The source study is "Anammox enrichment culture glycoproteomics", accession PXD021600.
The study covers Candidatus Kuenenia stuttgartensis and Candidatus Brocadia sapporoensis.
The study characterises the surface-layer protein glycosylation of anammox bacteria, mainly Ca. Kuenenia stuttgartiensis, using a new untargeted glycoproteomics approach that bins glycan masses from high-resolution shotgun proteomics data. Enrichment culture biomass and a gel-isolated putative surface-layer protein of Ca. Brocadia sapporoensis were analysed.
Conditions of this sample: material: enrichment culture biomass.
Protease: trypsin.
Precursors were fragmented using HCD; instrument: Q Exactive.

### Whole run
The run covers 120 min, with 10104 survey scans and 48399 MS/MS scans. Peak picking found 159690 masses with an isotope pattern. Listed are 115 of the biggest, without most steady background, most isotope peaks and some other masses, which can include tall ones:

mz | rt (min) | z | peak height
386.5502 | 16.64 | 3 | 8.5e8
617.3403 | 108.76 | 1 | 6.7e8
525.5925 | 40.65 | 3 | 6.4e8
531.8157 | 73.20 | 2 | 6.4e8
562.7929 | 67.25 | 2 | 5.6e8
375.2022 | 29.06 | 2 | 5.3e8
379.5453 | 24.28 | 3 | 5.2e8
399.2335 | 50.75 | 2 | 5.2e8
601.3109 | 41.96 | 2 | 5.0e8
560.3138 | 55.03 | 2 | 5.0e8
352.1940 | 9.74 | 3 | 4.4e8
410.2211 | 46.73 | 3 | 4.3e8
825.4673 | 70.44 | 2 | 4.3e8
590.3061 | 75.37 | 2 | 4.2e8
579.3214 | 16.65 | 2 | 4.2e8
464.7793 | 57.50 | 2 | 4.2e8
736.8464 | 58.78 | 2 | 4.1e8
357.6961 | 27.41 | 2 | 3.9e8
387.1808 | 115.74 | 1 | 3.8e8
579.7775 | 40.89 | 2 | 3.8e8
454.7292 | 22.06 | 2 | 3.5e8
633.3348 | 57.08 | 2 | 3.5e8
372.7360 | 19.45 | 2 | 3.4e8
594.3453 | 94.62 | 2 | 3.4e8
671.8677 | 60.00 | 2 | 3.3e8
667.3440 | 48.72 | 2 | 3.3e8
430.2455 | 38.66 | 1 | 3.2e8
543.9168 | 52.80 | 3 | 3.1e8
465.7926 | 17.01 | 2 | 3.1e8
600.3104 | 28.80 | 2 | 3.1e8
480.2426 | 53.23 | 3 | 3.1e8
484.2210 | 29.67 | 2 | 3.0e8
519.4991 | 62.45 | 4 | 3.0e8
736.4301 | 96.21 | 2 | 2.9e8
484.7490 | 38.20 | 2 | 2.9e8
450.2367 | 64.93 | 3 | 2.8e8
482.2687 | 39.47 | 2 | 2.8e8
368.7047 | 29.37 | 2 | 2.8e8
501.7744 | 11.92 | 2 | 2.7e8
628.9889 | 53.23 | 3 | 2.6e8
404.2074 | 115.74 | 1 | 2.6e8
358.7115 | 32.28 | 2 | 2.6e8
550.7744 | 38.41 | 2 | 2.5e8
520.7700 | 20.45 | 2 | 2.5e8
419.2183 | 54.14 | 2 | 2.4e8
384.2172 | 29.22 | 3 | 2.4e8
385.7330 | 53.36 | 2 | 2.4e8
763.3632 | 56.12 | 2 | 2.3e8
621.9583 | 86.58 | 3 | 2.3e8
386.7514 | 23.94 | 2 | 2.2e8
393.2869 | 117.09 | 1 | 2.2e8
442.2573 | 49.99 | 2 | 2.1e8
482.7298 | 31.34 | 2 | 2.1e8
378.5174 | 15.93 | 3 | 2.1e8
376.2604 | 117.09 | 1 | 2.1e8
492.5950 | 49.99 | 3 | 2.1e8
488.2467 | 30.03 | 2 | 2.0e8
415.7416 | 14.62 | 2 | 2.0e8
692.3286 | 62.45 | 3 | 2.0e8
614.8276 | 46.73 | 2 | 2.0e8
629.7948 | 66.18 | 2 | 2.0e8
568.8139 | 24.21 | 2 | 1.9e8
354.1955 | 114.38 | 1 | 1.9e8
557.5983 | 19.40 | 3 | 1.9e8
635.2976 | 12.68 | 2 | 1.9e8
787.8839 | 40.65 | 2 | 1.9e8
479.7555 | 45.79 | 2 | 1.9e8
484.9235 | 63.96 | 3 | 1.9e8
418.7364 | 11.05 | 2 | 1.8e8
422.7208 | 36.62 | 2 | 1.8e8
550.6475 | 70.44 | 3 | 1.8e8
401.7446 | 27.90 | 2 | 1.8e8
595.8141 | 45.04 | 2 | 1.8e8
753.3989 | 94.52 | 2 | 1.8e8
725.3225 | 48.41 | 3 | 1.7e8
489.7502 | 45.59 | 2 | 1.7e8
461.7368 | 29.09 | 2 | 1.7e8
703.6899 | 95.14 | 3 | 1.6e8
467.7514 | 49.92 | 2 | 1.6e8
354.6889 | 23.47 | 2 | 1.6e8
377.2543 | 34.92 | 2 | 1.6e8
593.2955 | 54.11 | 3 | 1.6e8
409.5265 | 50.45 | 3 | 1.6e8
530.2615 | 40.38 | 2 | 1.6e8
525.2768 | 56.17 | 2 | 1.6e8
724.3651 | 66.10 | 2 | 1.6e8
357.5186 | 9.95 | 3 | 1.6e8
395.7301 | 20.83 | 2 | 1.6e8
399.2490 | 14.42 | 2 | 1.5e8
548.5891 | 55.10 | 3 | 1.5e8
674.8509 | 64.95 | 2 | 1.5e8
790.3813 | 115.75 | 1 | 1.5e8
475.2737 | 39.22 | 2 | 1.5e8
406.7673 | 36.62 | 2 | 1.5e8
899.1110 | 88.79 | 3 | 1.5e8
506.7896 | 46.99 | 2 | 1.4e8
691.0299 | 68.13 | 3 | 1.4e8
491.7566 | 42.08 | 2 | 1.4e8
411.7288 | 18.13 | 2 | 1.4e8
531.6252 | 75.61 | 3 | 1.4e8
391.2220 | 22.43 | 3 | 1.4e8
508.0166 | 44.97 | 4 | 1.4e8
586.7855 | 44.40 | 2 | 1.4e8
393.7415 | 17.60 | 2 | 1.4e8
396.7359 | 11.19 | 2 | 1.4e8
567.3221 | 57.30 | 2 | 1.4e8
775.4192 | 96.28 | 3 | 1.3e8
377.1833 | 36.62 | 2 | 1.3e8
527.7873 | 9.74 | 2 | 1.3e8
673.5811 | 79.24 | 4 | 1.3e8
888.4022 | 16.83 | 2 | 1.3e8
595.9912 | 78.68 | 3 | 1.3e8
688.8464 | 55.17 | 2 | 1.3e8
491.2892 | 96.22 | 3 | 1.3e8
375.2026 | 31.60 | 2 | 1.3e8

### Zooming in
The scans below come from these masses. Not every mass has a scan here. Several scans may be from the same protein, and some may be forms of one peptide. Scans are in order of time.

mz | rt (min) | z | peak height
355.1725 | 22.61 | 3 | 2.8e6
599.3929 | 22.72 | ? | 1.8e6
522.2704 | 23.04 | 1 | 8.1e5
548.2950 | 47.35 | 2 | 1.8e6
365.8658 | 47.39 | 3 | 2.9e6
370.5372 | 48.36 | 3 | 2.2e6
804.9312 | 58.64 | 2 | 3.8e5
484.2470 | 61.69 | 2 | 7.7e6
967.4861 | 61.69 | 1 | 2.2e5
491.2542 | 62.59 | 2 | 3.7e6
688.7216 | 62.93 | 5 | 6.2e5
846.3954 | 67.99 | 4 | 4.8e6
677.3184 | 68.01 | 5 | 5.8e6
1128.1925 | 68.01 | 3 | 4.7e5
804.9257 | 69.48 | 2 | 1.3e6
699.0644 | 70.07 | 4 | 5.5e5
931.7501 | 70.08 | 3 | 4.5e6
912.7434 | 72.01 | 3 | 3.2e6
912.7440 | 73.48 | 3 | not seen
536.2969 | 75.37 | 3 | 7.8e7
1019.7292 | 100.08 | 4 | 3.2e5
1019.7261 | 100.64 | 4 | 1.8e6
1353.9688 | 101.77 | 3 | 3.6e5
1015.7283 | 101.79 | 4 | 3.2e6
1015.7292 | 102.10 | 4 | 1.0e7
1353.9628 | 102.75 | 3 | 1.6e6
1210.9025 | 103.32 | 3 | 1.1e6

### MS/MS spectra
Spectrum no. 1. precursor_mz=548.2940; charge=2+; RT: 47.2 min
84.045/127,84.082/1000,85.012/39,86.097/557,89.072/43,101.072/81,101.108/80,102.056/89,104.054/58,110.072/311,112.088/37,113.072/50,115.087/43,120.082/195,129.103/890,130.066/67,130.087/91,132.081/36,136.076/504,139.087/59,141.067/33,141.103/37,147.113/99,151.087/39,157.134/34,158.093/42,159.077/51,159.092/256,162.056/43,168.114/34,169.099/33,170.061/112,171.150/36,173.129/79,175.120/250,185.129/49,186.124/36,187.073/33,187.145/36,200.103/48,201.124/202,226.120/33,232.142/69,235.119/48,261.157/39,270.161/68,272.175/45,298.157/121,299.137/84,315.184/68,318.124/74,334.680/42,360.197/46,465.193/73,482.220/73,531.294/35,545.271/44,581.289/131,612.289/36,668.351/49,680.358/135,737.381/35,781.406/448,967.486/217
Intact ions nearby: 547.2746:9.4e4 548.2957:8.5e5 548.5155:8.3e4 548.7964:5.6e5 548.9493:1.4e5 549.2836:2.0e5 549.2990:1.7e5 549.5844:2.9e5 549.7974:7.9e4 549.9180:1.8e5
Peaks accounted for: 175.120 is y1 +R, 482.220 is y3 +FC[Carbamidomethyl], 581.289 is y4 +V, 680.358 is y5 +V, 781.406 is y6 +T, 967.486 is y7 +W, 315.184 is b2 +KW, 158.093 is y1-NH3, 318.124 is y2-NH3, 465.193 is y3-NH3, 298.157 is b2-NH3, 101.108 is a1, 84.082 is imm K-NH3, 112.088 is imm R-NH3, 120.082 is imm F, 159.092 is imm W
Best hit: KWTVVFC[Carbamidomethyl]R
Posterior probability: 0.99
From: Nitrite oxidoreductase subunit C (nrxC, Q1PZD4, Kuenenia stuttgartiensis)

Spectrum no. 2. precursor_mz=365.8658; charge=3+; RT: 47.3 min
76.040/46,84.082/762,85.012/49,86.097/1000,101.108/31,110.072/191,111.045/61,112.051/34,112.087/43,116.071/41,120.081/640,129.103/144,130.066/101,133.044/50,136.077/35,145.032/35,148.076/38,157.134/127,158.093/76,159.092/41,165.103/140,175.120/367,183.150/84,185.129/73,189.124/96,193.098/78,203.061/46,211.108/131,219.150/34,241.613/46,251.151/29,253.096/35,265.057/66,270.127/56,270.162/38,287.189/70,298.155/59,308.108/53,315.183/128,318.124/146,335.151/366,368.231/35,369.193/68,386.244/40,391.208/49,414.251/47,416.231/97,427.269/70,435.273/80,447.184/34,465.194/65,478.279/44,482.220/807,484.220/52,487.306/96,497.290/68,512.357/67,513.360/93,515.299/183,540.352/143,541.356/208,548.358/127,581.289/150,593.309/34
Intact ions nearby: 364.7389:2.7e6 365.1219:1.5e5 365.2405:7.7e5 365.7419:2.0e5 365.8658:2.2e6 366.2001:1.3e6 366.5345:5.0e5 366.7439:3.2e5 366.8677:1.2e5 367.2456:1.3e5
The same neutral mass as scan 1, at another charge and at about the same time. Recurring here: that scan's b2, y1, y3 and y4.
Peaks accounted for: 175.120 is y1 +R, 335.151 is y2 +C[Carbamidomethyl], 482.220 is y3 +F, 241.613 is y3++, 581.289 is y4 +V, 391.208 is y6++ +TV, 315.183 is b2 +KW, 158.093 is b2++, 416.231 is b3 +T, 515.299 is b4 +V, 318.124 is y2-NH3, 465.194 is y3-NH3, 298.155 is b2-NH3, 497.290 is b4-H2O, 101.108 is a1, 287.189 is a2, 487.306 is a4, 308.108 is int FC[Carbamidomethyl], 84.082 is imm K-NH3, 112.087 is imm R-NH3, 120.081 is imm F, 133.044 is imm C(cam), 159.092 is imm W
Best hit: KWTVVFC[Carbamidomethyl]R
Posterior probability: 0.99
From: Nitrite oxidoreductase subunit C (nrxC, Q1PZD4, Kuenenia stuttgartiensis)

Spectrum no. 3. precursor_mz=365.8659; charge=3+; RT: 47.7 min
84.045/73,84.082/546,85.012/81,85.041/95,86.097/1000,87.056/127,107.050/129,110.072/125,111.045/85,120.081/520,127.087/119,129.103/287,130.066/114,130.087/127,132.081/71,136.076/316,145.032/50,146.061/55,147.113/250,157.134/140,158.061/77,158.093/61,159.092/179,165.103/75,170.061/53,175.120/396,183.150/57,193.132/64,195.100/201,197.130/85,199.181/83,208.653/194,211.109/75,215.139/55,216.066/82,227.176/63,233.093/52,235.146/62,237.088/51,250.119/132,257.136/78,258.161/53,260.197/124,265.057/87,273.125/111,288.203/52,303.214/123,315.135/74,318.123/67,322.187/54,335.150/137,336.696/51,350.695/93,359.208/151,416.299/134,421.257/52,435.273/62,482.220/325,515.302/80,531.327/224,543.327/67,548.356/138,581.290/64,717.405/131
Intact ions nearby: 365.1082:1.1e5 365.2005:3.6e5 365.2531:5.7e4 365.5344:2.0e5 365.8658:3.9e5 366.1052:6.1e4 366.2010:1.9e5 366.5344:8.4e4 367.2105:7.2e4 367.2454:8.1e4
Same precursor as scan 2 and at about the same time. The peaks in common include that scan's b2++, b4, y1, y2, y3 and y4.
Peaks accounted for: 175.120 is y1 +R, 335.150 is y2 +C[Carbamidomethyl], 482.220 is y3 +F, 581.290 is y4 +V, 158.093 is b2++ +KW, 515.302 is b4 +TV, 318.123 is y2-NH3, 84.082 is imm K-NH3, 120.081 is imm F, 159.092 is imm W
Best hit: KWTVVFC[Carbamidomethyl]R
Posterior probability: 0.99
From: Nitrite oxidoreductase subunit C (nrxC, Q1PZD4, Kuenenia stuttgartiensis)

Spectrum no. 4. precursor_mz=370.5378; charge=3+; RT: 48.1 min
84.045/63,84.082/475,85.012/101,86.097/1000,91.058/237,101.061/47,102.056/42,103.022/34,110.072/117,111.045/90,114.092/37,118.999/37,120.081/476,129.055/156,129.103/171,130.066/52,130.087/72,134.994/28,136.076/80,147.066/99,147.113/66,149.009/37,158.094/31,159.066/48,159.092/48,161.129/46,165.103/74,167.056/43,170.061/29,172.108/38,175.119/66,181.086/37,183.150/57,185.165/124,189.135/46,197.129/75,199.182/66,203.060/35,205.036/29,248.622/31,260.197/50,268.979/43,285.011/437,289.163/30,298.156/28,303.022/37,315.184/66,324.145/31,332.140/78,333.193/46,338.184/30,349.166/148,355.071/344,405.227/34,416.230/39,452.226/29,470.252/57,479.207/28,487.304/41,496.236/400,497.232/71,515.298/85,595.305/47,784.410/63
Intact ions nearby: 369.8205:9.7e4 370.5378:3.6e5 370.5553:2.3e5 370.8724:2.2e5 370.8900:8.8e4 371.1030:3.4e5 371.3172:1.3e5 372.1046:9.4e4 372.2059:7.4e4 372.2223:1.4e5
Compared with scan 3, the neutral mass is about 14.02 Da heavier. Recurring here: scan 3's b2++ and b4. Shifted by that mass: scan 3's y1 to 189.135, y2 to 349.166, y3 to 496.236, y4 to 595.305.
Peaks accounted for: 189.135 is y1 +R[Methyl], 349.166 is y2 +C[Carbamidomethyl], 496.236 is y3 +F, 248.622 is y3++, 595.305 is y4 +V, 298.156 is y4++, 315.184 is b2 +KW, 158.094 is b2++, 416.230 is b3 +T, 515.298 is b4 +V, 172.108 is y1-NH3, 332.140 is y2-NH3, 479.207 is y3-NH3, 452.226 is b7-H2O++, 487.304 is a4, 84.082 is imm K-NH3, 120.081 is imm F, 159.092 is imm W
Best hit: KWTVVFC[Carbamidomethyl]R[Methyl]
Posterior probability: 0.90
From: Nitrite oxidoreductase subunit C (nrxC, Q1PZD4, Kuenenia stuttgartiensis)

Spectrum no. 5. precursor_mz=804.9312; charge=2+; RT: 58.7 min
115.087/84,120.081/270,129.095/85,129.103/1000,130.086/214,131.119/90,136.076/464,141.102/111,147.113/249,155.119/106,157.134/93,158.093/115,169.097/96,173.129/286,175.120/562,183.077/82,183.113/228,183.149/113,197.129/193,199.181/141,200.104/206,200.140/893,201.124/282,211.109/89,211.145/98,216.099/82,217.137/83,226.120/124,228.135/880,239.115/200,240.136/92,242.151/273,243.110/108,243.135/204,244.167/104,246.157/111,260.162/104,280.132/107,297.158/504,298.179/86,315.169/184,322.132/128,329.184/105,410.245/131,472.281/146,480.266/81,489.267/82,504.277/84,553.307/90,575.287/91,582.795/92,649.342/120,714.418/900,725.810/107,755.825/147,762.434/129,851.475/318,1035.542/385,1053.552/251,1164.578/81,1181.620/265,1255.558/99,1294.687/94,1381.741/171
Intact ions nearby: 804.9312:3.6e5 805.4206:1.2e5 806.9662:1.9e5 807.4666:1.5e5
Peaks accounted for: 175.120 is y1 +R, 504.277 is y4 +SLE, 714.418 is y6 +PL, 851.475 is y7 +H, 1053.552 is y8 +W[Oxidation], 1181.620 is y9 +Q, 1294.687 is y10 +I, 1381.741 is y11 +S, 228.135 is b2 +NI, 315.169 is b3 +S, 158.093 is y1-NH3, 1035.542 is y8-H2O, 1164.578 is y9-NH3, 582.795 is y9-NH3++, 211.109 is b2-NH3, 297.158 is b3-H2O, 410.245 is b4-H2O, 200.140 is a2, 173.129 is int IS-CO, 183.113 is int IS-H2O, 183.149 is int PL-CO, 201.124 is int IS, 211.145 is int PL, 242.151 is int IQ, 243.135 is int LE, 298.179 is int PLS, 329.184 is int SIQ
Best hit: NISIQW[Oxidation]HPLSLER
Posterior probability: 0.75
From: Nitrite oxidoreductase subunit C (nrxC, Q1PZD4, Kuenenia stuttgartiensis), if the peptide is right

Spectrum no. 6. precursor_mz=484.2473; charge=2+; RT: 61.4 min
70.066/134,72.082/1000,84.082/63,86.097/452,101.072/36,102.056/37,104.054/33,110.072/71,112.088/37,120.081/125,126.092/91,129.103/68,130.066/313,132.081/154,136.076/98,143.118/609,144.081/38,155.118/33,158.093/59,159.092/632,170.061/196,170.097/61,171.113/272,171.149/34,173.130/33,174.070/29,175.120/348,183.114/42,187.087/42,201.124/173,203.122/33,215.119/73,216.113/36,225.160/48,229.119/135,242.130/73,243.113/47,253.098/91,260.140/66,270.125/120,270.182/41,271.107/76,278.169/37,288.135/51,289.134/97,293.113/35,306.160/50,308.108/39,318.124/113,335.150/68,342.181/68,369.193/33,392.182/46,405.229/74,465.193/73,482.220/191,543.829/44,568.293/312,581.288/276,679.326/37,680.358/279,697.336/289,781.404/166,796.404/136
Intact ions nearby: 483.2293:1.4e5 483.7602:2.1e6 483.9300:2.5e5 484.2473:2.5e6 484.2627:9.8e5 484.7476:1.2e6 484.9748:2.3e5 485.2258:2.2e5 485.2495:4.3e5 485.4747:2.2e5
Compared with scan 1, this peptide measures about 128.09 Da lighter. The peaks in common include scan 1's y1, y3, y4, y5 and y6.
Peaks accounted for: 175.120 is y1 +R, 335.150 is y2 +C[Carbamidomethyl], 482.220 is y3 +F, 581.288 is y4 +V, 680.358 is y5 +V, 781.404 is y6 +T, 288.135 is b2 +WT, 158.093 is y1-NH3, 318.124 is y2-NH3, 465.193 is y3-NH3, 270.125 is b2-H2O, 369.193 is b3-H2O, 260.140 is a2, 173.130 is int TV-CO, 183.114 is int TV-H2O, 201.124 is int TV, 308.108 is int FC[Carbamidomethyl], 72.082 is imm V, 112.088 is imm R-NH3, 120.081 is imm F, 159.092 is imm W
Best hit: WTVVFC[Carbamidomethyl]R
Posterior probability: 0.99
From: Nitrite oxidoreductase subunit C (nrxC, Q1PZD4, Kuenenia stuttgartiensis)
Probable second peptide in the scan: GLVEYVMR (2+, m/z 483.76): 171.113 is b2, 270.182 is b3, 306.160 is y2, 405.229 is y3, 568.293 is y4, 697.336 is y5, 796.404 is y6

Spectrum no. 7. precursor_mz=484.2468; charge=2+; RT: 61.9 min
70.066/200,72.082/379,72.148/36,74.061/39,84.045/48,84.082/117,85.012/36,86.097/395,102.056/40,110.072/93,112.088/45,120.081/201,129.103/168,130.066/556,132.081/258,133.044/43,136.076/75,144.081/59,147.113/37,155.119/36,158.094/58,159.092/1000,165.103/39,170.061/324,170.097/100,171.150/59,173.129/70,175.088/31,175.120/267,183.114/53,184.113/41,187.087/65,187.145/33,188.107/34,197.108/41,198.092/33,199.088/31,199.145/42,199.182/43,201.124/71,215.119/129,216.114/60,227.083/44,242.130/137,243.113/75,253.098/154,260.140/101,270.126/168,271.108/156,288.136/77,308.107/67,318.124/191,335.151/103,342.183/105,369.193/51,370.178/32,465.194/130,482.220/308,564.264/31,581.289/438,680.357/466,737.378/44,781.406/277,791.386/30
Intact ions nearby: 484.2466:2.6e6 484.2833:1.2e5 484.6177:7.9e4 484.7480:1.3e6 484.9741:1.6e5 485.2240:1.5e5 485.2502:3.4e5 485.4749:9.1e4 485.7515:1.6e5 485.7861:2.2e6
Same precursor as scan 6 and at about the same time. Shared peaks include that scan's b2, y1, y2, y3, y4, y5 and y6.
Peaks accounted for: 175.120 is y1 +R, 335.151 is y2 +C[Carbamidomethyl], 482.220 is y3 +F, 581.289 is y4 +V, 680.357 is y5 +V, 781.406 is y6 +T, 288.136 is b2 +WT, 158.094 is y1-NH3, 318.124 is y2-NH3, 465.194 is y3-NH3, 564.264 is y4-NH3, 270.126 is b2-H2O, 369.193 is b3-H2O, 260.140 is a2, 171.150 is int VV-CO, 173.129 is int TV-CO, 183.114 is int TV-H2O, 199.145 is int VV, 201.124 is int TV, 308.107 is int FC[Carbamidomethyl], 72.082 is imm V, 74.061 is imm T, 112.088 is imm R-NH3, 120.081 is imm F, 133.044 is imm C(cam), 159.092 is imm W
Best hit: WTVVFC[Carbamidomethyl]R
Posterior probability: 0.99
From: Nitrite oxidoreductase subunit C (nrxC, Q1PZD4, Kuenenia stuttgartiensis)

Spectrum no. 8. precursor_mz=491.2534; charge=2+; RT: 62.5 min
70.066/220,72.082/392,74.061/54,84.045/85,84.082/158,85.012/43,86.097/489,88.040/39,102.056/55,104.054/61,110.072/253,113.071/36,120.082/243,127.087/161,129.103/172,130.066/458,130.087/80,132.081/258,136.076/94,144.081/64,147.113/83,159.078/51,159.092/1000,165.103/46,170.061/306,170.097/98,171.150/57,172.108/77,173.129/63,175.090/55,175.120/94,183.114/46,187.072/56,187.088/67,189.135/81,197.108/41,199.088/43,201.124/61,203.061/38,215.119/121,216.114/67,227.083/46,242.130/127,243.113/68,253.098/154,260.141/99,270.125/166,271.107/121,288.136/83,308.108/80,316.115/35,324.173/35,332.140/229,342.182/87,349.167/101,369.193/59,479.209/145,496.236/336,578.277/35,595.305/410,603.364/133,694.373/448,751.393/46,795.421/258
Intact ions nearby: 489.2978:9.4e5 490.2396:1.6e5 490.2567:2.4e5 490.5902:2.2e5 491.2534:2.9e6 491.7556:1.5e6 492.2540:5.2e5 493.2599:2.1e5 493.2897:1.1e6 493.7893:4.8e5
Relative to scan 6, the neutral mass is about 14.01 Da heavier. The peaks in common include scan 6's b2. Moved by the same mass: that scan's y1 to 189.135, y2 to 349.167, y3 to 496.236, y4 to 595.305, y5 to 694.373.
Peaks accounted for: 189.135 is y1 +R[Methyl], 349.167 is y2 +C[Carbamidomethyl], 496.236 is y3 +F, 595.305 is y4 +V, 694.373 is y5 +V, 795.421 is y6 +T, 288.136 is b2 +WT, 172.108 is y1-NH3, 332.140 is y2-NH3, 479.209 is y3-NH3, 578.277 is y4-NH3, 270.125 is b2-H2O, 369.193 is b3-H2O, 260.141 is a2, 173.129 is int TV-CO, 183.114 is int TV-H2O, 201.124 is int TV, 308.108 is int FC[Carbamidomethyl], 72.082 is imm V, 74.061 is imm T, 120.082 is imm F, 159.092 is imm W
Best hit: WTVVFC[Carbamidomethyl]R[Methyl]
Posterior probability: 0.90
From: Nitrite oxidoreductase subunit C (nrxC, Q1PZD4, Kuenenia stuttgartiensis)

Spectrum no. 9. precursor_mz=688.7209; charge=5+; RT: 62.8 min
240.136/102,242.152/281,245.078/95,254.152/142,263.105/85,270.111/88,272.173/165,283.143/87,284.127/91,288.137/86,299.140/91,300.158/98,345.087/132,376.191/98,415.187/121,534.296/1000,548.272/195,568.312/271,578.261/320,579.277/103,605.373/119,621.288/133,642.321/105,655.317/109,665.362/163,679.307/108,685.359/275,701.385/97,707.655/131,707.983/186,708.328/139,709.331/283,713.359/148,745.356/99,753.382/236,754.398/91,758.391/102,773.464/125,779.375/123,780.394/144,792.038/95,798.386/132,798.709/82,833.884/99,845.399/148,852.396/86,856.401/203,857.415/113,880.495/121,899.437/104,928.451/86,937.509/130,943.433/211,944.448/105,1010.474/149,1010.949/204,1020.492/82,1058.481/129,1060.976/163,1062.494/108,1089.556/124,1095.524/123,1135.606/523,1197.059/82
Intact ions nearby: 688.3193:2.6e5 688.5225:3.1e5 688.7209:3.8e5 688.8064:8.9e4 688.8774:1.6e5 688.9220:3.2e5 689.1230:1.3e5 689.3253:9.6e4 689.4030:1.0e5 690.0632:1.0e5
Peaks accounted for: 665.362 is y5, 880.495 is y7 +SK, 708.328 is y18+++, 798.709 is y21+++ +GTL, 300.158 is b3 +AVE, 415.187 is b4 +D, 642.321 is b6 +LN, 713.359 is b7 +A, 943.433 is b18++, 685.359 is a7
Best hit: AVEDLNAEGFGTLTSQDHQDVDGC[Carbamidomethyl]SKFENKK
Posterior probability: 0.90
From: Nitrite oxidoreductase subunit C (nrxC, Q1PZD4, Kuenenia stuttgartiensis)

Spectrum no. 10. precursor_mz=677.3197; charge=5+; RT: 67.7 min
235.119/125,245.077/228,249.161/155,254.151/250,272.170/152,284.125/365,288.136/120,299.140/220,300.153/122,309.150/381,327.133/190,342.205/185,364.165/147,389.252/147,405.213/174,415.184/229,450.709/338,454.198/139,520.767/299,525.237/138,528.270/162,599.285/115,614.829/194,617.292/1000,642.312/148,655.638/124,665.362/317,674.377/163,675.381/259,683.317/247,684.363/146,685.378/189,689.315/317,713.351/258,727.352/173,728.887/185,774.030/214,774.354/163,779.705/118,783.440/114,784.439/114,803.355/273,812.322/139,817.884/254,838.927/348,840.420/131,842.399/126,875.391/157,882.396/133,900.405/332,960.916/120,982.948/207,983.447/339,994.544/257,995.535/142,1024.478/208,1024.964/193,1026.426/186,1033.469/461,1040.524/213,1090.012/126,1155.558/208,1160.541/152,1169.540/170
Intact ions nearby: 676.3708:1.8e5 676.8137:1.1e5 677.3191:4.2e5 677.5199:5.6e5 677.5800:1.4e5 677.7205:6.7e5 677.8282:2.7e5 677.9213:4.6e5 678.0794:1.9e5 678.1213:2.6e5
Against scan 9, this peptide measures about 57.01 Da lighter. The peaks in common include that scan's b3, b4, b6, b7 and y5. Shifted by that mass, divided by the ion's charge: that scan's y18+++ to 689.315, y21+++ to 779.705.
Peaks accounted for: 389.252 is y3 +NKK, 665.362 is y5 +FE, 1040.524 is y9, 520.767 is y9++, 1155.558 is y10 +D, 817.884 is y14++, 875.391 is y15++ +D, 982.948 is y17++ +SQ, 655.638 is y17+++, 1033.469 is y18++ +T, 689.315 is y18+++, 1090.012 is y19++ +L, 779.705 is y21+++ +GT, 300.153 is b3 +AVE, 415.184 is b4 +D, 528.270 is b5 +L, 642.312 is b6 +N, 713.351 is b7 +A, 842.399 is b8 +E, 1024.478 is y18-H2O++, 1024.964 is y18-NH3++, 1160.541 is y21-NH3++, 882.396 is b9-NH3, 405.213 is int KFE, 983.447 is y17++ isotope
Best hit: AVEDLNAEGFGTLTSQDHQDVDGCSKFENKK
Posterior probability: 0.99
From: Nitrite oxidoreductase subunit C (nrxC, Q1PZD4, Kuenenia stuttgartiensis)

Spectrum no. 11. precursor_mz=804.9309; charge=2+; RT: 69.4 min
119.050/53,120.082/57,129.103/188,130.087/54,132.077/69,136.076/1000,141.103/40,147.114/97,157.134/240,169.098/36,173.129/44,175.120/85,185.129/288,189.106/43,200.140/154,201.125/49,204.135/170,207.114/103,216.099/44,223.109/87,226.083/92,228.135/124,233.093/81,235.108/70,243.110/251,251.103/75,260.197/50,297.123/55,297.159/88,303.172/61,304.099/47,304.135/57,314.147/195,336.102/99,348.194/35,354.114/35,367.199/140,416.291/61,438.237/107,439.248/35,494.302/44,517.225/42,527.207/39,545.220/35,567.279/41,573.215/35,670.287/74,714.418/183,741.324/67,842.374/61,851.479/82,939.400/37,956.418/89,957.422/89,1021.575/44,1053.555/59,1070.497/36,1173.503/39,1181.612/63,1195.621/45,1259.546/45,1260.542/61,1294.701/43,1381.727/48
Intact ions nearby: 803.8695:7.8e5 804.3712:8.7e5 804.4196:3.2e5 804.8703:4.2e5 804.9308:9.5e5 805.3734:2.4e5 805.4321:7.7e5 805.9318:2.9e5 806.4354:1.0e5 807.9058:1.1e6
Peaks accounted for: 175.120 is y1 +R, 714.418 is y6, 851.479 is y7 +H, 1053.555 is y8 +W[Oxidation], 1181.612 is y9 +Q, 1294.701 is y10 +I, 1381.727 is y11 +S, 228.135 is b2 +NI, 297.159 is b3-H2O, 200.140 is a2
Best hit: NISIQW[Oxidation]HPLSLER
Posterior probability: 0.75
Could also be: NQAVSSPESTIFSIK with an M+1 precursor (0.05)
Another sequence also explains some of the peaks.
From: Nitrite oxidoreductase subunit C (nrxC, Q1PZD4, Kuenenia stuttgartiensis), if the peptide is right

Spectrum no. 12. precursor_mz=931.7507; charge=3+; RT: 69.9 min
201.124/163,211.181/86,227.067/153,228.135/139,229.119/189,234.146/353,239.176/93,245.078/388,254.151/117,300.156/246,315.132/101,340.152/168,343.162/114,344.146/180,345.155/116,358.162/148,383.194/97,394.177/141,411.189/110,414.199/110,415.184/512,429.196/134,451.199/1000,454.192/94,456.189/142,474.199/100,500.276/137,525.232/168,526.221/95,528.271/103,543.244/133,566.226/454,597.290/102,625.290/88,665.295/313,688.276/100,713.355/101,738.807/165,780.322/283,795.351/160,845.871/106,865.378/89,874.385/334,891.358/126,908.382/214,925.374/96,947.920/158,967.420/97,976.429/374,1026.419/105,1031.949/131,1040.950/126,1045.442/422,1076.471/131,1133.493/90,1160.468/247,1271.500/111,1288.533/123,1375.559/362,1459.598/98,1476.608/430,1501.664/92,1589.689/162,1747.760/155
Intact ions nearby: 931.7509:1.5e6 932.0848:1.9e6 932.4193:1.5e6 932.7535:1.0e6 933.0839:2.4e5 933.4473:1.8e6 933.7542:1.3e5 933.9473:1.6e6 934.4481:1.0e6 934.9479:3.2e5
Against scan 10, this peptide measures about 589.33 Da lighter. Shared peaks include that scan's b3, b4, b5 and b7. Shifted by that mass, divided by the ion's charge: scan 10's y9 to 451.199 (y4 here), y10 to 566.226 (y5 here), y18++ to 738.807 (y13++ here), y19++ to 795.351 (y14++ here).
Peaks accounted for: 234.146 is y2 +SK, 394.177 is y3 +C[Carbamidomethyl], 451.199 is y4 +G, 566.226 is y5 +D, 665.295 is y6 +V, 780.322 is y7 +D, 908.382 is y8 +Q, 1045.442 is y9 +H, 1160.468 is y10 +D, 1288.533 is y11 +Q, 1375.559 is y12 +S, 1476.608 is y13 +T, 738.807 is y13++, 1589.689 is y14 +L, 795.351 is y14++, 845.871 is y15++ +T, 1747.760 is y16 +G, 874.385 is y16++, 947.920 is y17++ +F, 976.429 is y18++ +G, 1040.950 is y19++ +E, 1076.471 is y20++ +A, 1133.493 is y21++ +N, 300.156 is b3 +AVE, 415.184 is b4 +D, 528.271 is b5 +L, 713.355 is b7 +NA, 891.358 is y8-NH3, 1271.500 is y11-NH3, 865.378 is y16-H2O++, 967.420 is y18-H2O++, 1031.949 is y19-H2O++, 625.290 is b6-NH3, 500.276 is a5, 201.124 is int VE-CO, 227.067 is int ED-H2O, 228.135 is int LN, 229.119 is int VE, 245.078 is int ED, 315.132 is int NAE, 340.152 is int EDL-H2O, 343.162 is int DLN, 344.146 is int VED, 358.162 is int EDL, 414.199 is int DLNA
Best hit: AVEDLNAEGFGTLTSQDHQDVDGC[Carbamidomethyl]SK
Posterior probability: 0.99
From: Nitrite oxidoreductase subunit C (nrxC, Q1PZD4, Kuenenia stuttgartiensis)

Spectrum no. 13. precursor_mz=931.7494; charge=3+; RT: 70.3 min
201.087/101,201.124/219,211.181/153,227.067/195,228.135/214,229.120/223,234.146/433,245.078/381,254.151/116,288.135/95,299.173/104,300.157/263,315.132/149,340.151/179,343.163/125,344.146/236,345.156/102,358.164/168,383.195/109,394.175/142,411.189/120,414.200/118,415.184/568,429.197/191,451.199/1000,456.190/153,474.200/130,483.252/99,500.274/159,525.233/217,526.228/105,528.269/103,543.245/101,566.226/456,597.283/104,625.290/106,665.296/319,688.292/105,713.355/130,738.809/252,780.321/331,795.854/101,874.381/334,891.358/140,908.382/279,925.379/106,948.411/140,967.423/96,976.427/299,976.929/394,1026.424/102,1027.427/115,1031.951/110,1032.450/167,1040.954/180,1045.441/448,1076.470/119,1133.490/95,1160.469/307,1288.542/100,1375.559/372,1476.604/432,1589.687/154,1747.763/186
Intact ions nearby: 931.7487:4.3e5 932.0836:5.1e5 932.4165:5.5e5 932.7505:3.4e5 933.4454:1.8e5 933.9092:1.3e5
The same precursor as scan 12 and at about the same time. Shared peaks include that scan's y13++, y14, y16, y16++, y18++, y19++, y20++ and y21++.
Peaks accounted for: 234.146 is y2 +SK, 394.175 is y3 +C[Carbamidomethyl], 451.199 is y4 +G, 566.226 is y5 +D, 665.296 is y6 +V, 780.321 is y7 +D, 908.382 is y8 +Q, 1045.441 is y9 +H, 1160.469 is y10 +D, 1375.559 is y12 +SQ, 1476.604 is y13 +T, 738.809 is y13++, 1589.687 is y14 +L, 1747.763 is y16 +GT, 874.381 is y16++, 976.427 is y18++ +GF, 1040.954 is y19++ +E, 1076.470 is y20++ +A, 1133.490 is y21++ +N, 300.157 is b3 +AVE, 415.184 is b4 +D, 528.269 is b5 +L, 713.355 is b7 +NA, 891.358 is y8-NH3, 1027.427 is y9-H2O, 967.423 is y18-H2O++, 1031.951 is y19-H2O++, 625.290 is b6-NH3, 500.274 is a5, 201.087 is int AE, 201.124 is int VE-CO, 227.067 is int ED-H2O, 228.135 is int LN, 229.120 is int VE, 245.078 is int ED, 299.173 is int LNA, 315.132 is int NAE, 340.151 is int EDL-H2O, 343.163 is int DLN, 344.146 is int VED, 358.164 is int EDL, 414.200 is int DLNA, 976.929 is y18++ isotope, 1032.450 is y19-H2O++ isotope
Best hit: AVEDLNAEGFGTLTSQDHQDVDGC[Carbamidomethyl]SK
Posterior probability: 0.99
From: Nitrite oxidoreductase subunit C (nrxC, Q1PZD4, Kuenenia stuttgartiensis)

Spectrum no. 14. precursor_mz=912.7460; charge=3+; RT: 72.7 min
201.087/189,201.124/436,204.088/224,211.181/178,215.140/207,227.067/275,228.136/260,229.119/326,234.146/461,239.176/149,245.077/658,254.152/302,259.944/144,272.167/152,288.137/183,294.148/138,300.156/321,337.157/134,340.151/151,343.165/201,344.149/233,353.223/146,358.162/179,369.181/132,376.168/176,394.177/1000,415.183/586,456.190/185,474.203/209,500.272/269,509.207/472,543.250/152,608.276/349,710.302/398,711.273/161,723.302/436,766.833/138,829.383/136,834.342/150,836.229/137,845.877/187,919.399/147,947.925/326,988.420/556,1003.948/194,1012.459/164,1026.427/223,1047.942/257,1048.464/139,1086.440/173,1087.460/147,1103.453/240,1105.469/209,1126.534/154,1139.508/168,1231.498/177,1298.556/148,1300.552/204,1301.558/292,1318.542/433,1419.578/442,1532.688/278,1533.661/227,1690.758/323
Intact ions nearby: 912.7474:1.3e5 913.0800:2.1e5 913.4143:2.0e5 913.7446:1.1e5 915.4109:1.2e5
Against scan 13, the neutral mass is about 57.01 Da lighter. Recurring here: scan 13's b3, b4 and y2. Shifted by that mass: scan 13's y3 to 337.157, y5 to 509.207, y6 to 608.276, y7 to 723.302, y9 to 988.420.
Peaks accounted for: 234.146 is y2 +SK, 337.157 is y3 +C, 394.177 is y4 +G, 509.207 is y5 +D, 608.276 is y6 +V, 723.302 is y7 +D, 988.420 is y9 +HQ, 1103.453 is y10 +D, 1231.498 is y11 +Q, 1318.542 is y12 +S, 1419.578 is y13 +T, 710.302 is y13++, 1532.688 is y14 +L, 766.833 is y14++, 1690.758 is y16 +GT, 845.877 is y16++, 919.399 is y17++ +F, 947.925 is y18++ +G, 1012.459 is y19++ +E, 1047.942 is y20++ +A, 300.156 is b3 +AVE, 415.183 is b4 +D, 376.168 is y4-H2O, 834.342 is y8-NH3, 1086.440 is y10-NH3, 1300.552 is y12-H2O, 1003.948 is y19-NH3++, 272.167 is a3, 201.087 is int AE, 201.124 is int VE-CO, 215.140 is int TL, 227.067 is int ED-H2O, 228.136 is int LN, 229.119 is int VE, 245.077 is int ED, 340.151 is int EDL-H2O, 343.165 is int DLN, 344.149 is int VED, 358.162 is int EDL, 1301.558 is y12-H2O isotope
Best hit: AVEDLNAEGFGTLTSQDHQDVDGCSK
Posterior probability: 0.99
From: Nitrite oxidoreductase subunit C (nrxC, Q1PZD4, Kuenenia stuttgartiensis)

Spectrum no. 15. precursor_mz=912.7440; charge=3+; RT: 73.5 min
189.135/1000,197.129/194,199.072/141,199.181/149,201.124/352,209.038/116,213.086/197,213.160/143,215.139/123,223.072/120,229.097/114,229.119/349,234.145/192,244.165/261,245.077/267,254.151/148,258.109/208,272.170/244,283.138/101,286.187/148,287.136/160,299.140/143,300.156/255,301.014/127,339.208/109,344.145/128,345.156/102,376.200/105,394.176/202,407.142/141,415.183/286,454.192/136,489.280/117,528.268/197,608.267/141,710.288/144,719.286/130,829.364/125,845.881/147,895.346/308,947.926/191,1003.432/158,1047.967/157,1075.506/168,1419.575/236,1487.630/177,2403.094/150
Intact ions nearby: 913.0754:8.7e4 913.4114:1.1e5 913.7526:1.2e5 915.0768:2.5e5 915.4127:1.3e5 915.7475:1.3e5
Same precursor as scan 14. Recurring here: that scan's b4, y2, y4, y6, y13, y13++, y16++ and y18++.
Peaks accounted for: 234.145 is y2 +SK, 394.176 is y4 +GC, 608.267 is y6 +VD, 1419.575 is y13, 710.288 is y13++, 845.881 is y16++ +GTL, 947.926 is y18++ +GF, 1047.967 is y20++ +AE, 300.156 is b3 +AVE, 415.183 is b4 +D, 528.268 is b5 +L, 1003.432 is y19-H2O++, 258.109 is int AEG, 344.145 is int VED
Best hit: AVEDLNAEGFGTLTSQDHQDVDGCSK
Posterior probability: 0.90
From: Nitrite oxidoreductase subunit C (nrxC, Q1PZD4, Kuenenia stuttgartiensis)

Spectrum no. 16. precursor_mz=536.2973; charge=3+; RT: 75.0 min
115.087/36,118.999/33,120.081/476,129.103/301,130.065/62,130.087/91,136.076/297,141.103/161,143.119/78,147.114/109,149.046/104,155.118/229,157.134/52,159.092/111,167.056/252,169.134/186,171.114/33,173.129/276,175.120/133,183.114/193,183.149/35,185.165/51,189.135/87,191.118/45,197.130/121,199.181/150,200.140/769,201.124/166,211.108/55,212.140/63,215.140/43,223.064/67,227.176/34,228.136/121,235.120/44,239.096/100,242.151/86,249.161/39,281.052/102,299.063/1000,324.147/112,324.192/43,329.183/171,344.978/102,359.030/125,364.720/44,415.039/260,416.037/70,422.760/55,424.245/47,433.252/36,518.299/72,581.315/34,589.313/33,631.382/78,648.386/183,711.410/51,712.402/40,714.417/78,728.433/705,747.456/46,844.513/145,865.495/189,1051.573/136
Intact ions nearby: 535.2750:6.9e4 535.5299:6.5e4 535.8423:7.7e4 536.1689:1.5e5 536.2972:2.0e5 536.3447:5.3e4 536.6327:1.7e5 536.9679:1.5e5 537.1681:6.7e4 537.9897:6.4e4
Peaks accounted for: 175.120 is y1 +R, 518.299 is y4 +SLE[Methyl], 631.382 is y5 +L, 728.433 is y6 +P, 364.720 is y6++, 865.495 is y7 +H, 433.252 is y7++, 1051.573 is y8 +W, 228.136 is b2 +NI, 711.410 is y6-NH3, 424.245 is y7-H2O++, 581.315 is y9-H2O++, 211.108 is b2-NH3, 200.140 is a2, 329.183 is int SIQ, 159.092 is imm W
Best hit: NISIQWHPLSLE[Methyl]R
Posterior probability: 0.75
Could also be: NISIQWHPLSLER[Methyl] (0.10)
The peaks do not settle the modification site.
From: Nitrite oxidoreductase subunit C (nrxC, Q1PZD4, Kuenenia stuttgartiensis)

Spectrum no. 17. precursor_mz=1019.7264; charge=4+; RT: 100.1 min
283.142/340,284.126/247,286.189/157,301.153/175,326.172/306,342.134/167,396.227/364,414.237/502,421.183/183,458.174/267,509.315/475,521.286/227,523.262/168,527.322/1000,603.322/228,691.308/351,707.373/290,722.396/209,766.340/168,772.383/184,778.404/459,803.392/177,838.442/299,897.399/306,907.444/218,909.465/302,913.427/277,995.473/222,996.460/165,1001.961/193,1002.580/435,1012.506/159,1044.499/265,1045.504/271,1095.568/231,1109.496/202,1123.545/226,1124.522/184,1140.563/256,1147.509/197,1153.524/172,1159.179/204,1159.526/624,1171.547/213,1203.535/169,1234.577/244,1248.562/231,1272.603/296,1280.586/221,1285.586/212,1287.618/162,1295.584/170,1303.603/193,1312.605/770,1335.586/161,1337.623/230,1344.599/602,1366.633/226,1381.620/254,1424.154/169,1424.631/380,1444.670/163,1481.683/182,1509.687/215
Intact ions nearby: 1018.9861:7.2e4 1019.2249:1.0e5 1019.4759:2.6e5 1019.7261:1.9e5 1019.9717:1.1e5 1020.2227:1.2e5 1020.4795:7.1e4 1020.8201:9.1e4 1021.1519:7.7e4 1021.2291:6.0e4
Peaks accounted for: 603.322 is y5, 283.142 is y7+++ +ED, 1159.526 is y19++, 1344.599 is y23++, 913.427 is b9, 1012.506 is b10 +V, 1140.563 is b11 +Q, 1287.618 is b12 +F, 1312.605 is y23-CH4SO++, 1335.586 is y23-H2O++, 995.473 is b10-NH3, 1123.545 is b11-NH3
Best hit: SLNTGDPLDVQFVPGESTYFNM[Oxidation]AVWNGDREDRN[Deamidated]GQK with an M+2 precursor
Posterior probability: 0.50
From: Nitrite oxidoreductase subunit C (nrxC, Q1PZD4, Kuenenia stuttgartiensis), if the peptide is right

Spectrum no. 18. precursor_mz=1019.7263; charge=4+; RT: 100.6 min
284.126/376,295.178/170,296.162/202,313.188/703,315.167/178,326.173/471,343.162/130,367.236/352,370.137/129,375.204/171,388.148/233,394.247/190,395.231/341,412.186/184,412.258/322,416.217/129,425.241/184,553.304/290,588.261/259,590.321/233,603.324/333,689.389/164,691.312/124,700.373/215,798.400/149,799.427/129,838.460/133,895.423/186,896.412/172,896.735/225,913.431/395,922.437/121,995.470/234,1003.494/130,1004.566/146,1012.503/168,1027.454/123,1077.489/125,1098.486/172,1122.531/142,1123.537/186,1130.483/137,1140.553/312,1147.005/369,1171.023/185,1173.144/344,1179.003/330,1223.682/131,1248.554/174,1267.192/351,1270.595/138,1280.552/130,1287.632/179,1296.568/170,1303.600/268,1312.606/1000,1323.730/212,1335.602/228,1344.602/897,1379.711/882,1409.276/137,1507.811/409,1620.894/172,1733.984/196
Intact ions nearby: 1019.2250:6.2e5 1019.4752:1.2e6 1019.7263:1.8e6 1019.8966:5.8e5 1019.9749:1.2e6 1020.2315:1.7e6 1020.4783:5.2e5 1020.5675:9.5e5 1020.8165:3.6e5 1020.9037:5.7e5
Peaks accounted for: 603.324 is y5, 1003.494 is y8 +RED, 1027.454 is y17++, 1344.602 is y23++, 896.735 is y23+++, 315.167 is b3 +SLN, 416.217 is b4 +T, 588.261 is b6 +GD, 798.400 is b8 +PL, 913.431 is b9 +D, 1012.503 is b10 +V, 1140.553 is b11 +Q, 1287.632 is b12 +F, 1312.606 is y23-CH4SO++, 1335.602 is y23-H2O++, 895.423 is b9-H2O, 896.412 is b9-NH3, 995.470 is b10-NH3, 1122.531 is b11-H2O, 1123.537 is b11-NH3, 1270.595 is b12-NH3, 284.126 is int PGE, 326.173 is int DPL, 343.162 is int DVQ, 375.204 is int VQF, 388.148 is int NTGD, 412.186 is int TYF, 425.241 is int PLDV, 553.304 is int PLDVQ, 700.373 is int PLDVQF
Best hit: SLNTGDPLDVQFVPGESTYFNM[Oxidation]AVWNGDREDRN[Deamidated]GQK with an M+2 precursor
Posterior probability: 0.85
From: Nitrite oxidoreductase subunit C (nrxC, Q1PZD4, Kuenenia stuttgartiensis)

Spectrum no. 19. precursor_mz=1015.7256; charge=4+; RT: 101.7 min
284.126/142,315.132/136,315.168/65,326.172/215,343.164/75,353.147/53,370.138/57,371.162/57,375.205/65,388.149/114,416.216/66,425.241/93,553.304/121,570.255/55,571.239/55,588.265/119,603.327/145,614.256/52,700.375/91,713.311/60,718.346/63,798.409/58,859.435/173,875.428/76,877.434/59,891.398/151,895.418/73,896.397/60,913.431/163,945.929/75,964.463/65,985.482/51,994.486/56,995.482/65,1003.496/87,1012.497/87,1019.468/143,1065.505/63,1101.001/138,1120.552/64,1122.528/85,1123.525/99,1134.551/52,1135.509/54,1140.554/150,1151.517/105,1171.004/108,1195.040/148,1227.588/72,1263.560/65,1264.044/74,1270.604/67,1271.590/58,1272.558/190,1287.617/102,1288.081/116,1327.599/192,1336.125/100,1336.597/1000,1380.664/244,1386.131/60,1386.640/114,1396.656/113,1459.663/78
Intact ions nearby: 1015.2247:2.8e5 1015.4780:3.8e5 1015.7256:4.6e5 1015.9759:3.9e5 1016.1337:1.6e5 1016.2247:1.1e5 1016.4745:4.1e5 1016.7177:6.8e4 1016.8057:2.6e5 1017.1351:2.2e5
Peaks accounted for: 603.327 is y5, 718.346 is y6 +D, 1003.496 is y8 +RE, 945.929 is y16++, 1019.468 is y17++ +F, 1101.001 is y18++ +Y, 1151.517 is y19++ +T, 1195.040 is y20++ +S, 1288.081 is y22++ +GE, 1336.597 is y23++ +P, 891.398 is y23+++, 1386.131 is y24++ +V, 1459.663 is y25++ +F, 315.168 is b3 +SLN, 416.216 is b4 +T, 588.265 is b6 +GD, 798.409 is b8 +PL, 913.431 is b9 +D, 1012.497 is b10 +V, 1140.554 is b11 +Q, 1287.617 is b12 +F, 985.482 is y8-H2O, 1271.590 is y11-H2O, 1272.558 is y11-NH3, 1327.599 is y23-H2O++, 570.255 is b6-H2O, 571.239 is b6-NH3, 895.418 is b9-H2O, 896.397 is b9-NH3, 994.486 is b10-H2O, 995.482 is b10-NH3, 1122.528 is b11-H2O, 1123.525 is b11-NH3, 1270.604 is b12-NH3, 284.126 is int PGE, 326.172 is int DPL, 343.164 is int DVQ, 375.205 is int VQF, 388.149 is int NTGD, 425.241 is int PLDV, 553.304 is int PLDVQ, 1386.640 is y24++ isotope
Best hit: SLNTGDPLDVQFVPGESTYFNMAVWNGDREDRN[Deamidated]GQK with an M+2 precursor
Posterior probability: 0.85
From: Nitrite oxidoreductase subunit C (nrxC, Q1PZD4, Kuenenia stuttgartiensis)

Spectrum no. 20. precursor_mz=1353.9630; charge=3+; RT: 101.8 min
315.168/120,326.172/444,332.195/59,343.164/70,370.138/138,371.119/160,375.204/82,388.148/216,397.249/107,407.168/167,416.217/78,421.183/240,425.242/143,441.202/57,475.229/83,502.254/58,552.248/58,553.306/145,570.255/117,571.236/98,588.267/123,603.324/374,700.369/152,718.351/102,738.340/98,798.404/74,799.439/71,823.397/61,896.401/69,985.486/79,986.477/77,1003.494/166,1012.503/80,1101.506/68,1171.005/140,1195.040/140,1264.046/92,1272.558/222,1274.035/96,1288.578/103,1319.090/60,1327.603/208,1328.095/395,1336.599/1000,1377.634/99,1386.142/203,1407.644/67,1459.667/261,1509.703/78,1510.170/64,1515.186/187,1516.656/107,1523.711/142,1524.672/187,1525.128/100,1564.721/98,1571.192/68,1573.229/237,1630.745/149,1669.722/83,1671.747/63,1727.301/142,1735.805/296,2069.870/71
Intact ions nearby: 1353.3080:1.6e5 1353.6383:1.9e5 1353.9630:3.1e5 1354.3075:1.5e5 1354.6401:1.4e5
Peaks accounted for: 332.195 is y3 +GQK, 603.324 is y5 +RN[Deamidated], 718.351 is y6 +D, 1003.494 is y8 +RE, 502.254 is y8++, 738.340 is y12++, 823.397 is y14++ +AV, 1195.040 is y20++, 1336.599 is y23++ +PGE, 1386.142 is y24++ +V, 1459.667 is y25++ +F, 1523.711 is y26++ +Q, 1573.229 is y27++ +V, 1630.745 is y28++ +D, 1735.805 is y30++ +PL, 315.168 is b3 +SLN, 416.217 is b4 +T, 588.267 is b6 +GD, 798.404 is b8 +PL, 1012.503 is b10 +DV, 985.486 is y8-H2O, 986.477 is y8-NH3, 1101.506 is y9-NH3, 1272.558 is y11-NH3, 1327.603 is y23-H2O++, 1328.095 is y23-NH3++, 1377.634 is y24-NH3++, 1515.186 is y26-NH3++, 1564.721 is y27-NH3++, 1727.301 is y30-NH3++, 570.255 is b6-H2O, 571.236 is b6-NH3, 896.401 is b9-NH3, 326.172 is int DPL, 343.164 is int DVQ, 375.204 is int VQF, 388.148 is int NTGD, 425.242 is int PLDV, 441.202 is int DPLD, 700.369 is int PLDVQF
Best hit: SLNTGDPLDVQFVPGESTYFNMAVWNGDREDRN[Deamidated]GQK with an M+2 precursor
Posterior probability: 0.90
From: Nitrite oxidoreductase subunit C (nrxC, Q1PZD4, Kuenenia stuttgartiensis)

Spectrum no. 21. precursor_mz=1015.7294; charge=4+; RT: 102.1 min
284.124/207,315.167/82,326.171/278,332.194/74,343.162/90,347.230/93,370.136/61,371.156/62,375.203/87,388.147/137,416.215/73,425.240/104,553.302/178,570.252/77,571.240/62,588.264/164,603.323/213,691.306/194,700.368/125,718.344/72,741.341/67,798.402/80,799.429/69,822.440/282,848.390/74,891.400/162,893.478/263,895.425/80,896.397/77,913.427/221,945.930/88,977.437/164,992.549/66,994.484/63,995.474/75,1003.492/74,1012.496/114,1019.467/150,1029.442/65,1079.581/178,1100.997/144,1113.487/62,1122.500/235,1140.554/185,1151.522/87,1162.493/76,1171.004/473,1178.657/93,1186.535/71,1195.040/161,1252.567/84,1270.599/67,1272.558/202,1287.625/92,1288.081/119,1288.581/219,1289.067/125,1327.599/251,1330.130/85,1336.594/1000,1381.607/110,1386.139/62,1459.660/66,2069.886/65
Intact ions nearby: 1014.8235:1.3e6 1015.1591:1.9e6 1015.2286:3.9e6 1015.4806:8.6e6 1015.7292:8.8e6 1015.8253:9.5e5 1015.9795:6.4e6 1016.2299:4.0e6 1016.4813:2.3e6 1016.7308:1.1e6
Peaks accounted for: 332.194 is y3 +GQK, 603.323 is y5 +RN[Deamidated], 718.344 is y6 +D, 1003.492 is y8 +RE, 945.930 is y16++, 1019.467 is y17++ +F, 1100.997 is y18++ +Y, 1151.522 is y19++ +T, 1195.040 is y20++ +S, 1288.081 is y22++ +GE, 1336.594 is y23++ +P, 891.400 is y23+++, 1386.139 is y24++ +V, 1459.660 is y25++ +F, 315.167 is b3 +SLN, 416.215 is b4 +T, 588.264 is b6 +GD, 798.402 is b8 +PL, 913.427 is b9 +D, 1012.496 is b10 +V, 1140.554 is b11 +Q, 1287.625 is b12 +F, 1272.558 is y11-NH3, 1186.535 is y20-NH3++, 1327.599 is y23-H2O++, 570.252 is b6-H2O, 571.240 is b6-NH3, 895.425 is b9-H2O, 896.397 is b9-NH3, 994.484 is b10-H2O, 995.474 is b10-NH3, 1270.599 is b12-NH3, 284.124 is int PGE, 326.171 is int DPL, 343.162 is int DVQ, 371.156 is int TGDP, 375.203 is int VQF, 388.147 is int NTGD, 425.240 is int PLDV, 553.302 is int PLDVQ, 700.368 is int PLDVQF, 1288.581 is y22++ isotope
Best hit: SLNTGDPLDVQFVPGESTYFNMAVWNGDREDRN[Deamidated]GQK with an M+2 precursor
Posterior probability: 0.90
From: Nitrite oxidoreductase subunit C (nrxC, Q1PZD4, Kuenenia stuttgartiensis)

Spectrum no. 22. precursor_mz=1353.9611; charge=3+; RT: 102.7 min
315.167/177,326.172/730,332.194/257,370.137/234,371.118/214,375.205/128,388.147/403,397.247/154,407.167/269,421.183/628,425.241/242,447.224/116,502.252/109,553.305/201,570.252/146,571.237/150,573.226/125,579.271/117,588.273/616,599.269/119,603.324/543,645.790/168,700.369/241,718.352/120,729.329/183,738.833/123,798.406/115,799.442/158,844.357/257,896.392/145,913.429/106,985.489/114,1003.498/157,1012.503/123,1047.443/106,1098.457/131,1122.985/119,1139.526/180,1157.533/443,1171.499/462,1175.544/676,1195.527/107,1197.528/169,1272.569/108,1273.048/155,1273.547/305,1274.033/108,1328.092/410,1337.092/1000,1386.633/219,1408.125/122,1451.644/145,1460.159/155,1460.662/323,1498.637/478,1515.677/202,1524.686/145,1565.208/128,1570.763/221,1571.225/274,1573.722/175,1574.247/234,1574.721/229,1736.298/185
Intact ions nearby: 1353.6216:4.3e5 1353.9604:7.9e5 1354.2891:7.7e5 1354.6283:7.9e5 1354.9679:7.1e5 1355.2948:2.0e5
Peaks accounted for: 332.194 is y3 +GQK, 447.224 is y4 +N[Deamidated], 603.324 is y5 +R, 718.352 is y6 +D, 1003.498 is y8 +RE, 502.252 is y8++, 1175.544 is y10 +GD, 1574.721 is y13 +VWN, 315.167 is b3 +SLN, 588.273 is b6 +TGD, 798.406 is b8 +PL, 913.429 is b9 +D, 1012.503 is b10 +V, 985.489 is y8-H2O, 1157.533 is y10-H2O, 579.271 is y10-H2O++, 1272.569 is y11-NH3, 729.329 is y12-H2O++, 1328.092 is y23-NH3++, 570.252 is b6-H2O, 571.237 is b6-NH3, 326.172 is int DPL, 375.205 is int VQF, 388.147 is int NTGD, 425.241 is int PLDV, 700.369 is int PLDVQF
Best hit: SLNTGDPLDVQFVPGESTYFNMAVWNGDREDRN[Deamidated]GQK with an M+2 precursor
Posterior probability: 0.90
From: Nitrite oxidoreductase subunit C (nrxC, Q1PZD4, Kuenenia stuttgartiensis)

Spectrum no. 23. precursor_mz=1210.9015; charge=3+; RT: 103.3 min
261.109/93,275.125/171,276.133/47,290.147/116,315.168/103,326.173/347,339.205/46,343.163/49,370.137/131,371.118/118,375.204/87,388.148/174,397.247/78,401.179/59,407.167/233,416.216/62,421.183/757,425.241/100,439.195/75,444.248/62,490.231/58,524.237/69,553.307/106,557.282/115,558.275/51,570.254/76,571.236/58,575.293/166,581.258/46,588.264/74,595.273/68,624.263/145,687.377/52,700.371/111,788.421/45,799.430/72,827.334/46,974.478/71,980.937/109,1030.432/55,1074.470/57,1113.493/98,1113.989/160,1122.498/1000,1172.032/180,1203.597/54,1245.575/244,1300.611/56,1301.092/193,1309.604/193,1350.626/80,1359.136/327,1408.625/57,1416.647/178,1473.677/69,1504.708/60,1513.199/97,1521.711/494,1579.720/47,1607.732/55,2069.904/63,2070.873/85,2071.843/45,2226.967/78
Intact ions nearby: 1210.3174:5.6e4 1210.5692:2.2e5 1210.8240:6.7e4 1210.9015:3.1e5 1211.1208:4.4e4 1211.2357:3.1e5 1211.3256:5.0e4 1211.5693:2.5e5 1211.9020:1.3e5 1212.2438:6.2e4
Peaks accounted for: 290.147 is y2 +DR, 575.293 is y4 +RE, 524.237 is y8++, 980.937 is y16++, 1122.498 is y19++ +PGE, 1172.032 is y20++ +V, 1245.575 is y21++ +F, 1309.604 is y22++ +Q, 1359.136 is y23++ +V, 1416.647 is y24++ +D, 1521.711 is y26++ +PL, 1607.732 is y28++ +GD, 315.168 is b3 +SLN, 416.216 is b4 +T, 588.264 is b6 +GD, 401.179 is y3-H2O, 557.282 is y4-H2O, 1030.432 is y8-NH3, 2226.967 is y19-NH3, 1113.493 is y19-H2O++, 1113.989 is y19-NH3++, 1301.092 is y22-NH3++, 1350.626 is y23-NH3++, 1513.199 is y26-NH3++, 570.254 is b6-H2O, 571.236 is b6-NH3, 276.133 is int QF, 326.173 is int DPL, 343.163 is int DVQ, 375.204 is int VQF, 388.148 is int NTGD, 425.241 is int PLDV, 490.231 is int DVQF, 700.371 is int PLDVQF
Best hit: SLNTGDPLDVQFVPGESTYFNMAVWNGDREDR with an M+1 precursor
Posterior probability: 0.90
From: Nitrite oxidoreductase subunit C (nrxC, Q1PZD4, Kuenenia stuttgartiensis)

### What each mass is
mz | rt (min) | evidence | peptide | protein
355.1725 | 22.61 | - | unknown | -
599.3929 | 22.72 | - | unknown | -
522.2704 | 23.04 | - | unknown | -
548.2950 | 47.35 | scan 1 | KWTVVFC[Carbamidomethyl]R | nrxC
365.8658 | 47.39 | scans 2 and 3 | KWTVVFC[Carbamidomethyl]R | nrxC
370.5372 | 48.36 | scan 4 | KWTVVFC[Carbamidomethyl]R[Methyl] | nrxC
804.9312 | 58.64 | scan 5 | NISIQW[Oxidation]HPLSLER (uncertain) | nrxC, if the peptide is right
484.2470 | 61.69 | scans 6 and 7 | WTVVFC[Carbamidomethyl]R | nrxC
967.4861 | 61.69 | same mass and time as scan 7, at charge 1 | WTVVFC[Carbamidomethyl]R | nrxC
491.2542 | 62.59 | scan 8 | WTVVFC[Carbamidomethyl]R[Methyl] | nrxC
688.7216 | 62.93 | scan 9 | AVEDLNAEGFGTLTSQDHQDVDGC[Carbamidomethyl]SKFENKK | nrxC
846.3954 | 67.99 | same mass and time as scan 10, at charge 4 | AVEDLNAEGFGTLTSQDHQDVDGCSKFENKK | nrxC
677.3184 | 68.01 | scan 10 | AVEDLNAEGFGTLTSQDHQDVDGCSKFENKK | nrxC
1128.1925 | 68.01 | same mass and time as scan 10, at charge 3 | AVEDLNAEGFGTLTSQDHQDVDGCSKFENKK | nrxC
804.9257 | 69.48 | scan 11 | NISIQW[Oxidation]HPLSLER (uncertain) | nrxC, if the peptide is right
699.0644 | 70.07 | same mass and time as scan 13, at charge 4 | AVEDLNAEGFGTLTSQDHQDVDGC[Carbamidomethyl]SK | nrxC
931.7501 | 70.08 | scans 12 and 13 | AVEDLNAEGFGTLTSQDHQDVDGC[Carbamidomethyl]SK | nrxC
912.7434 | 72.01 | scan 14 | AVEDLNAEGFGTLTSQDHQDVDGCSK | nrxC
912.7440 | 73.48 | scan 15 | AVEDLNAEGFGTLTSQDHQDVDGCSK | nrxC
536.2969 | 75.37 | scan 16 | NISIQWHPLSLE[Methyl]R (site uncertain) | nrxC
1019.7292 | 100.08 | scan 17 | SLNTGDPLDVQFVPGESTYFNM[Oxidation]AVWNGDREDRN[Deamidated]GQK with an M+2 precursor (uncertain) | nrxC, if the peptide is right
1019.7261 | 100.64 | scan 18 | SLNTGDPLDVQFVPGESTYFNM[Oxidation]AVWNGDREDRN[Deamidated]GQK with an M+2 precursor | nrxC
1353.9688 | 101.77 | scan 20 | SLNTGDPLDVQFVPGESTYFNMAVWNGDREDRN[Deamidated]GQK with an M+2 precursor | nrxC
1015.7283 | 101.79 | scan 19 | SLNTGDPLDVQFVPGESTYFNMAVWNGDREDRN[Deamidated]GQK with an M+2 precursor | nrxC
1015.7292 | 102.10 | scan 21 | SLNTGDPLDVQFVPGESTYFNMAVWNGDREDRN[Deamidated]GQK with an M+2 precursor | nrxC
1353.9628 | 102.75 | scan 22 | SLNTGDPLDVQFVPGESTYFNMAVWNGDREDRN[Deamidated]GQK with an M+2 precursor | nrxC
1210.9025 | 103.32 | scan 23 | SLNTGDPLDVQFVPGESTYFNMAVWNGDREDR with an M+1 precursor | nrxC

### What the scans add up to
- Scans 1, 2, 3, 4, 6, 7, 8, 9, 10, 12, 13, 14, 15, 16, 18, 19, 20, 21, 22 and 23: 7 peptides of Nitrite oxidoreductase subunit C (nrxC, Q1PZD4, Kuenenia stuttgartiensis). These scans cover residues 232-318 of its 322 residues. Scans 5, 11 and 17 may belong here too.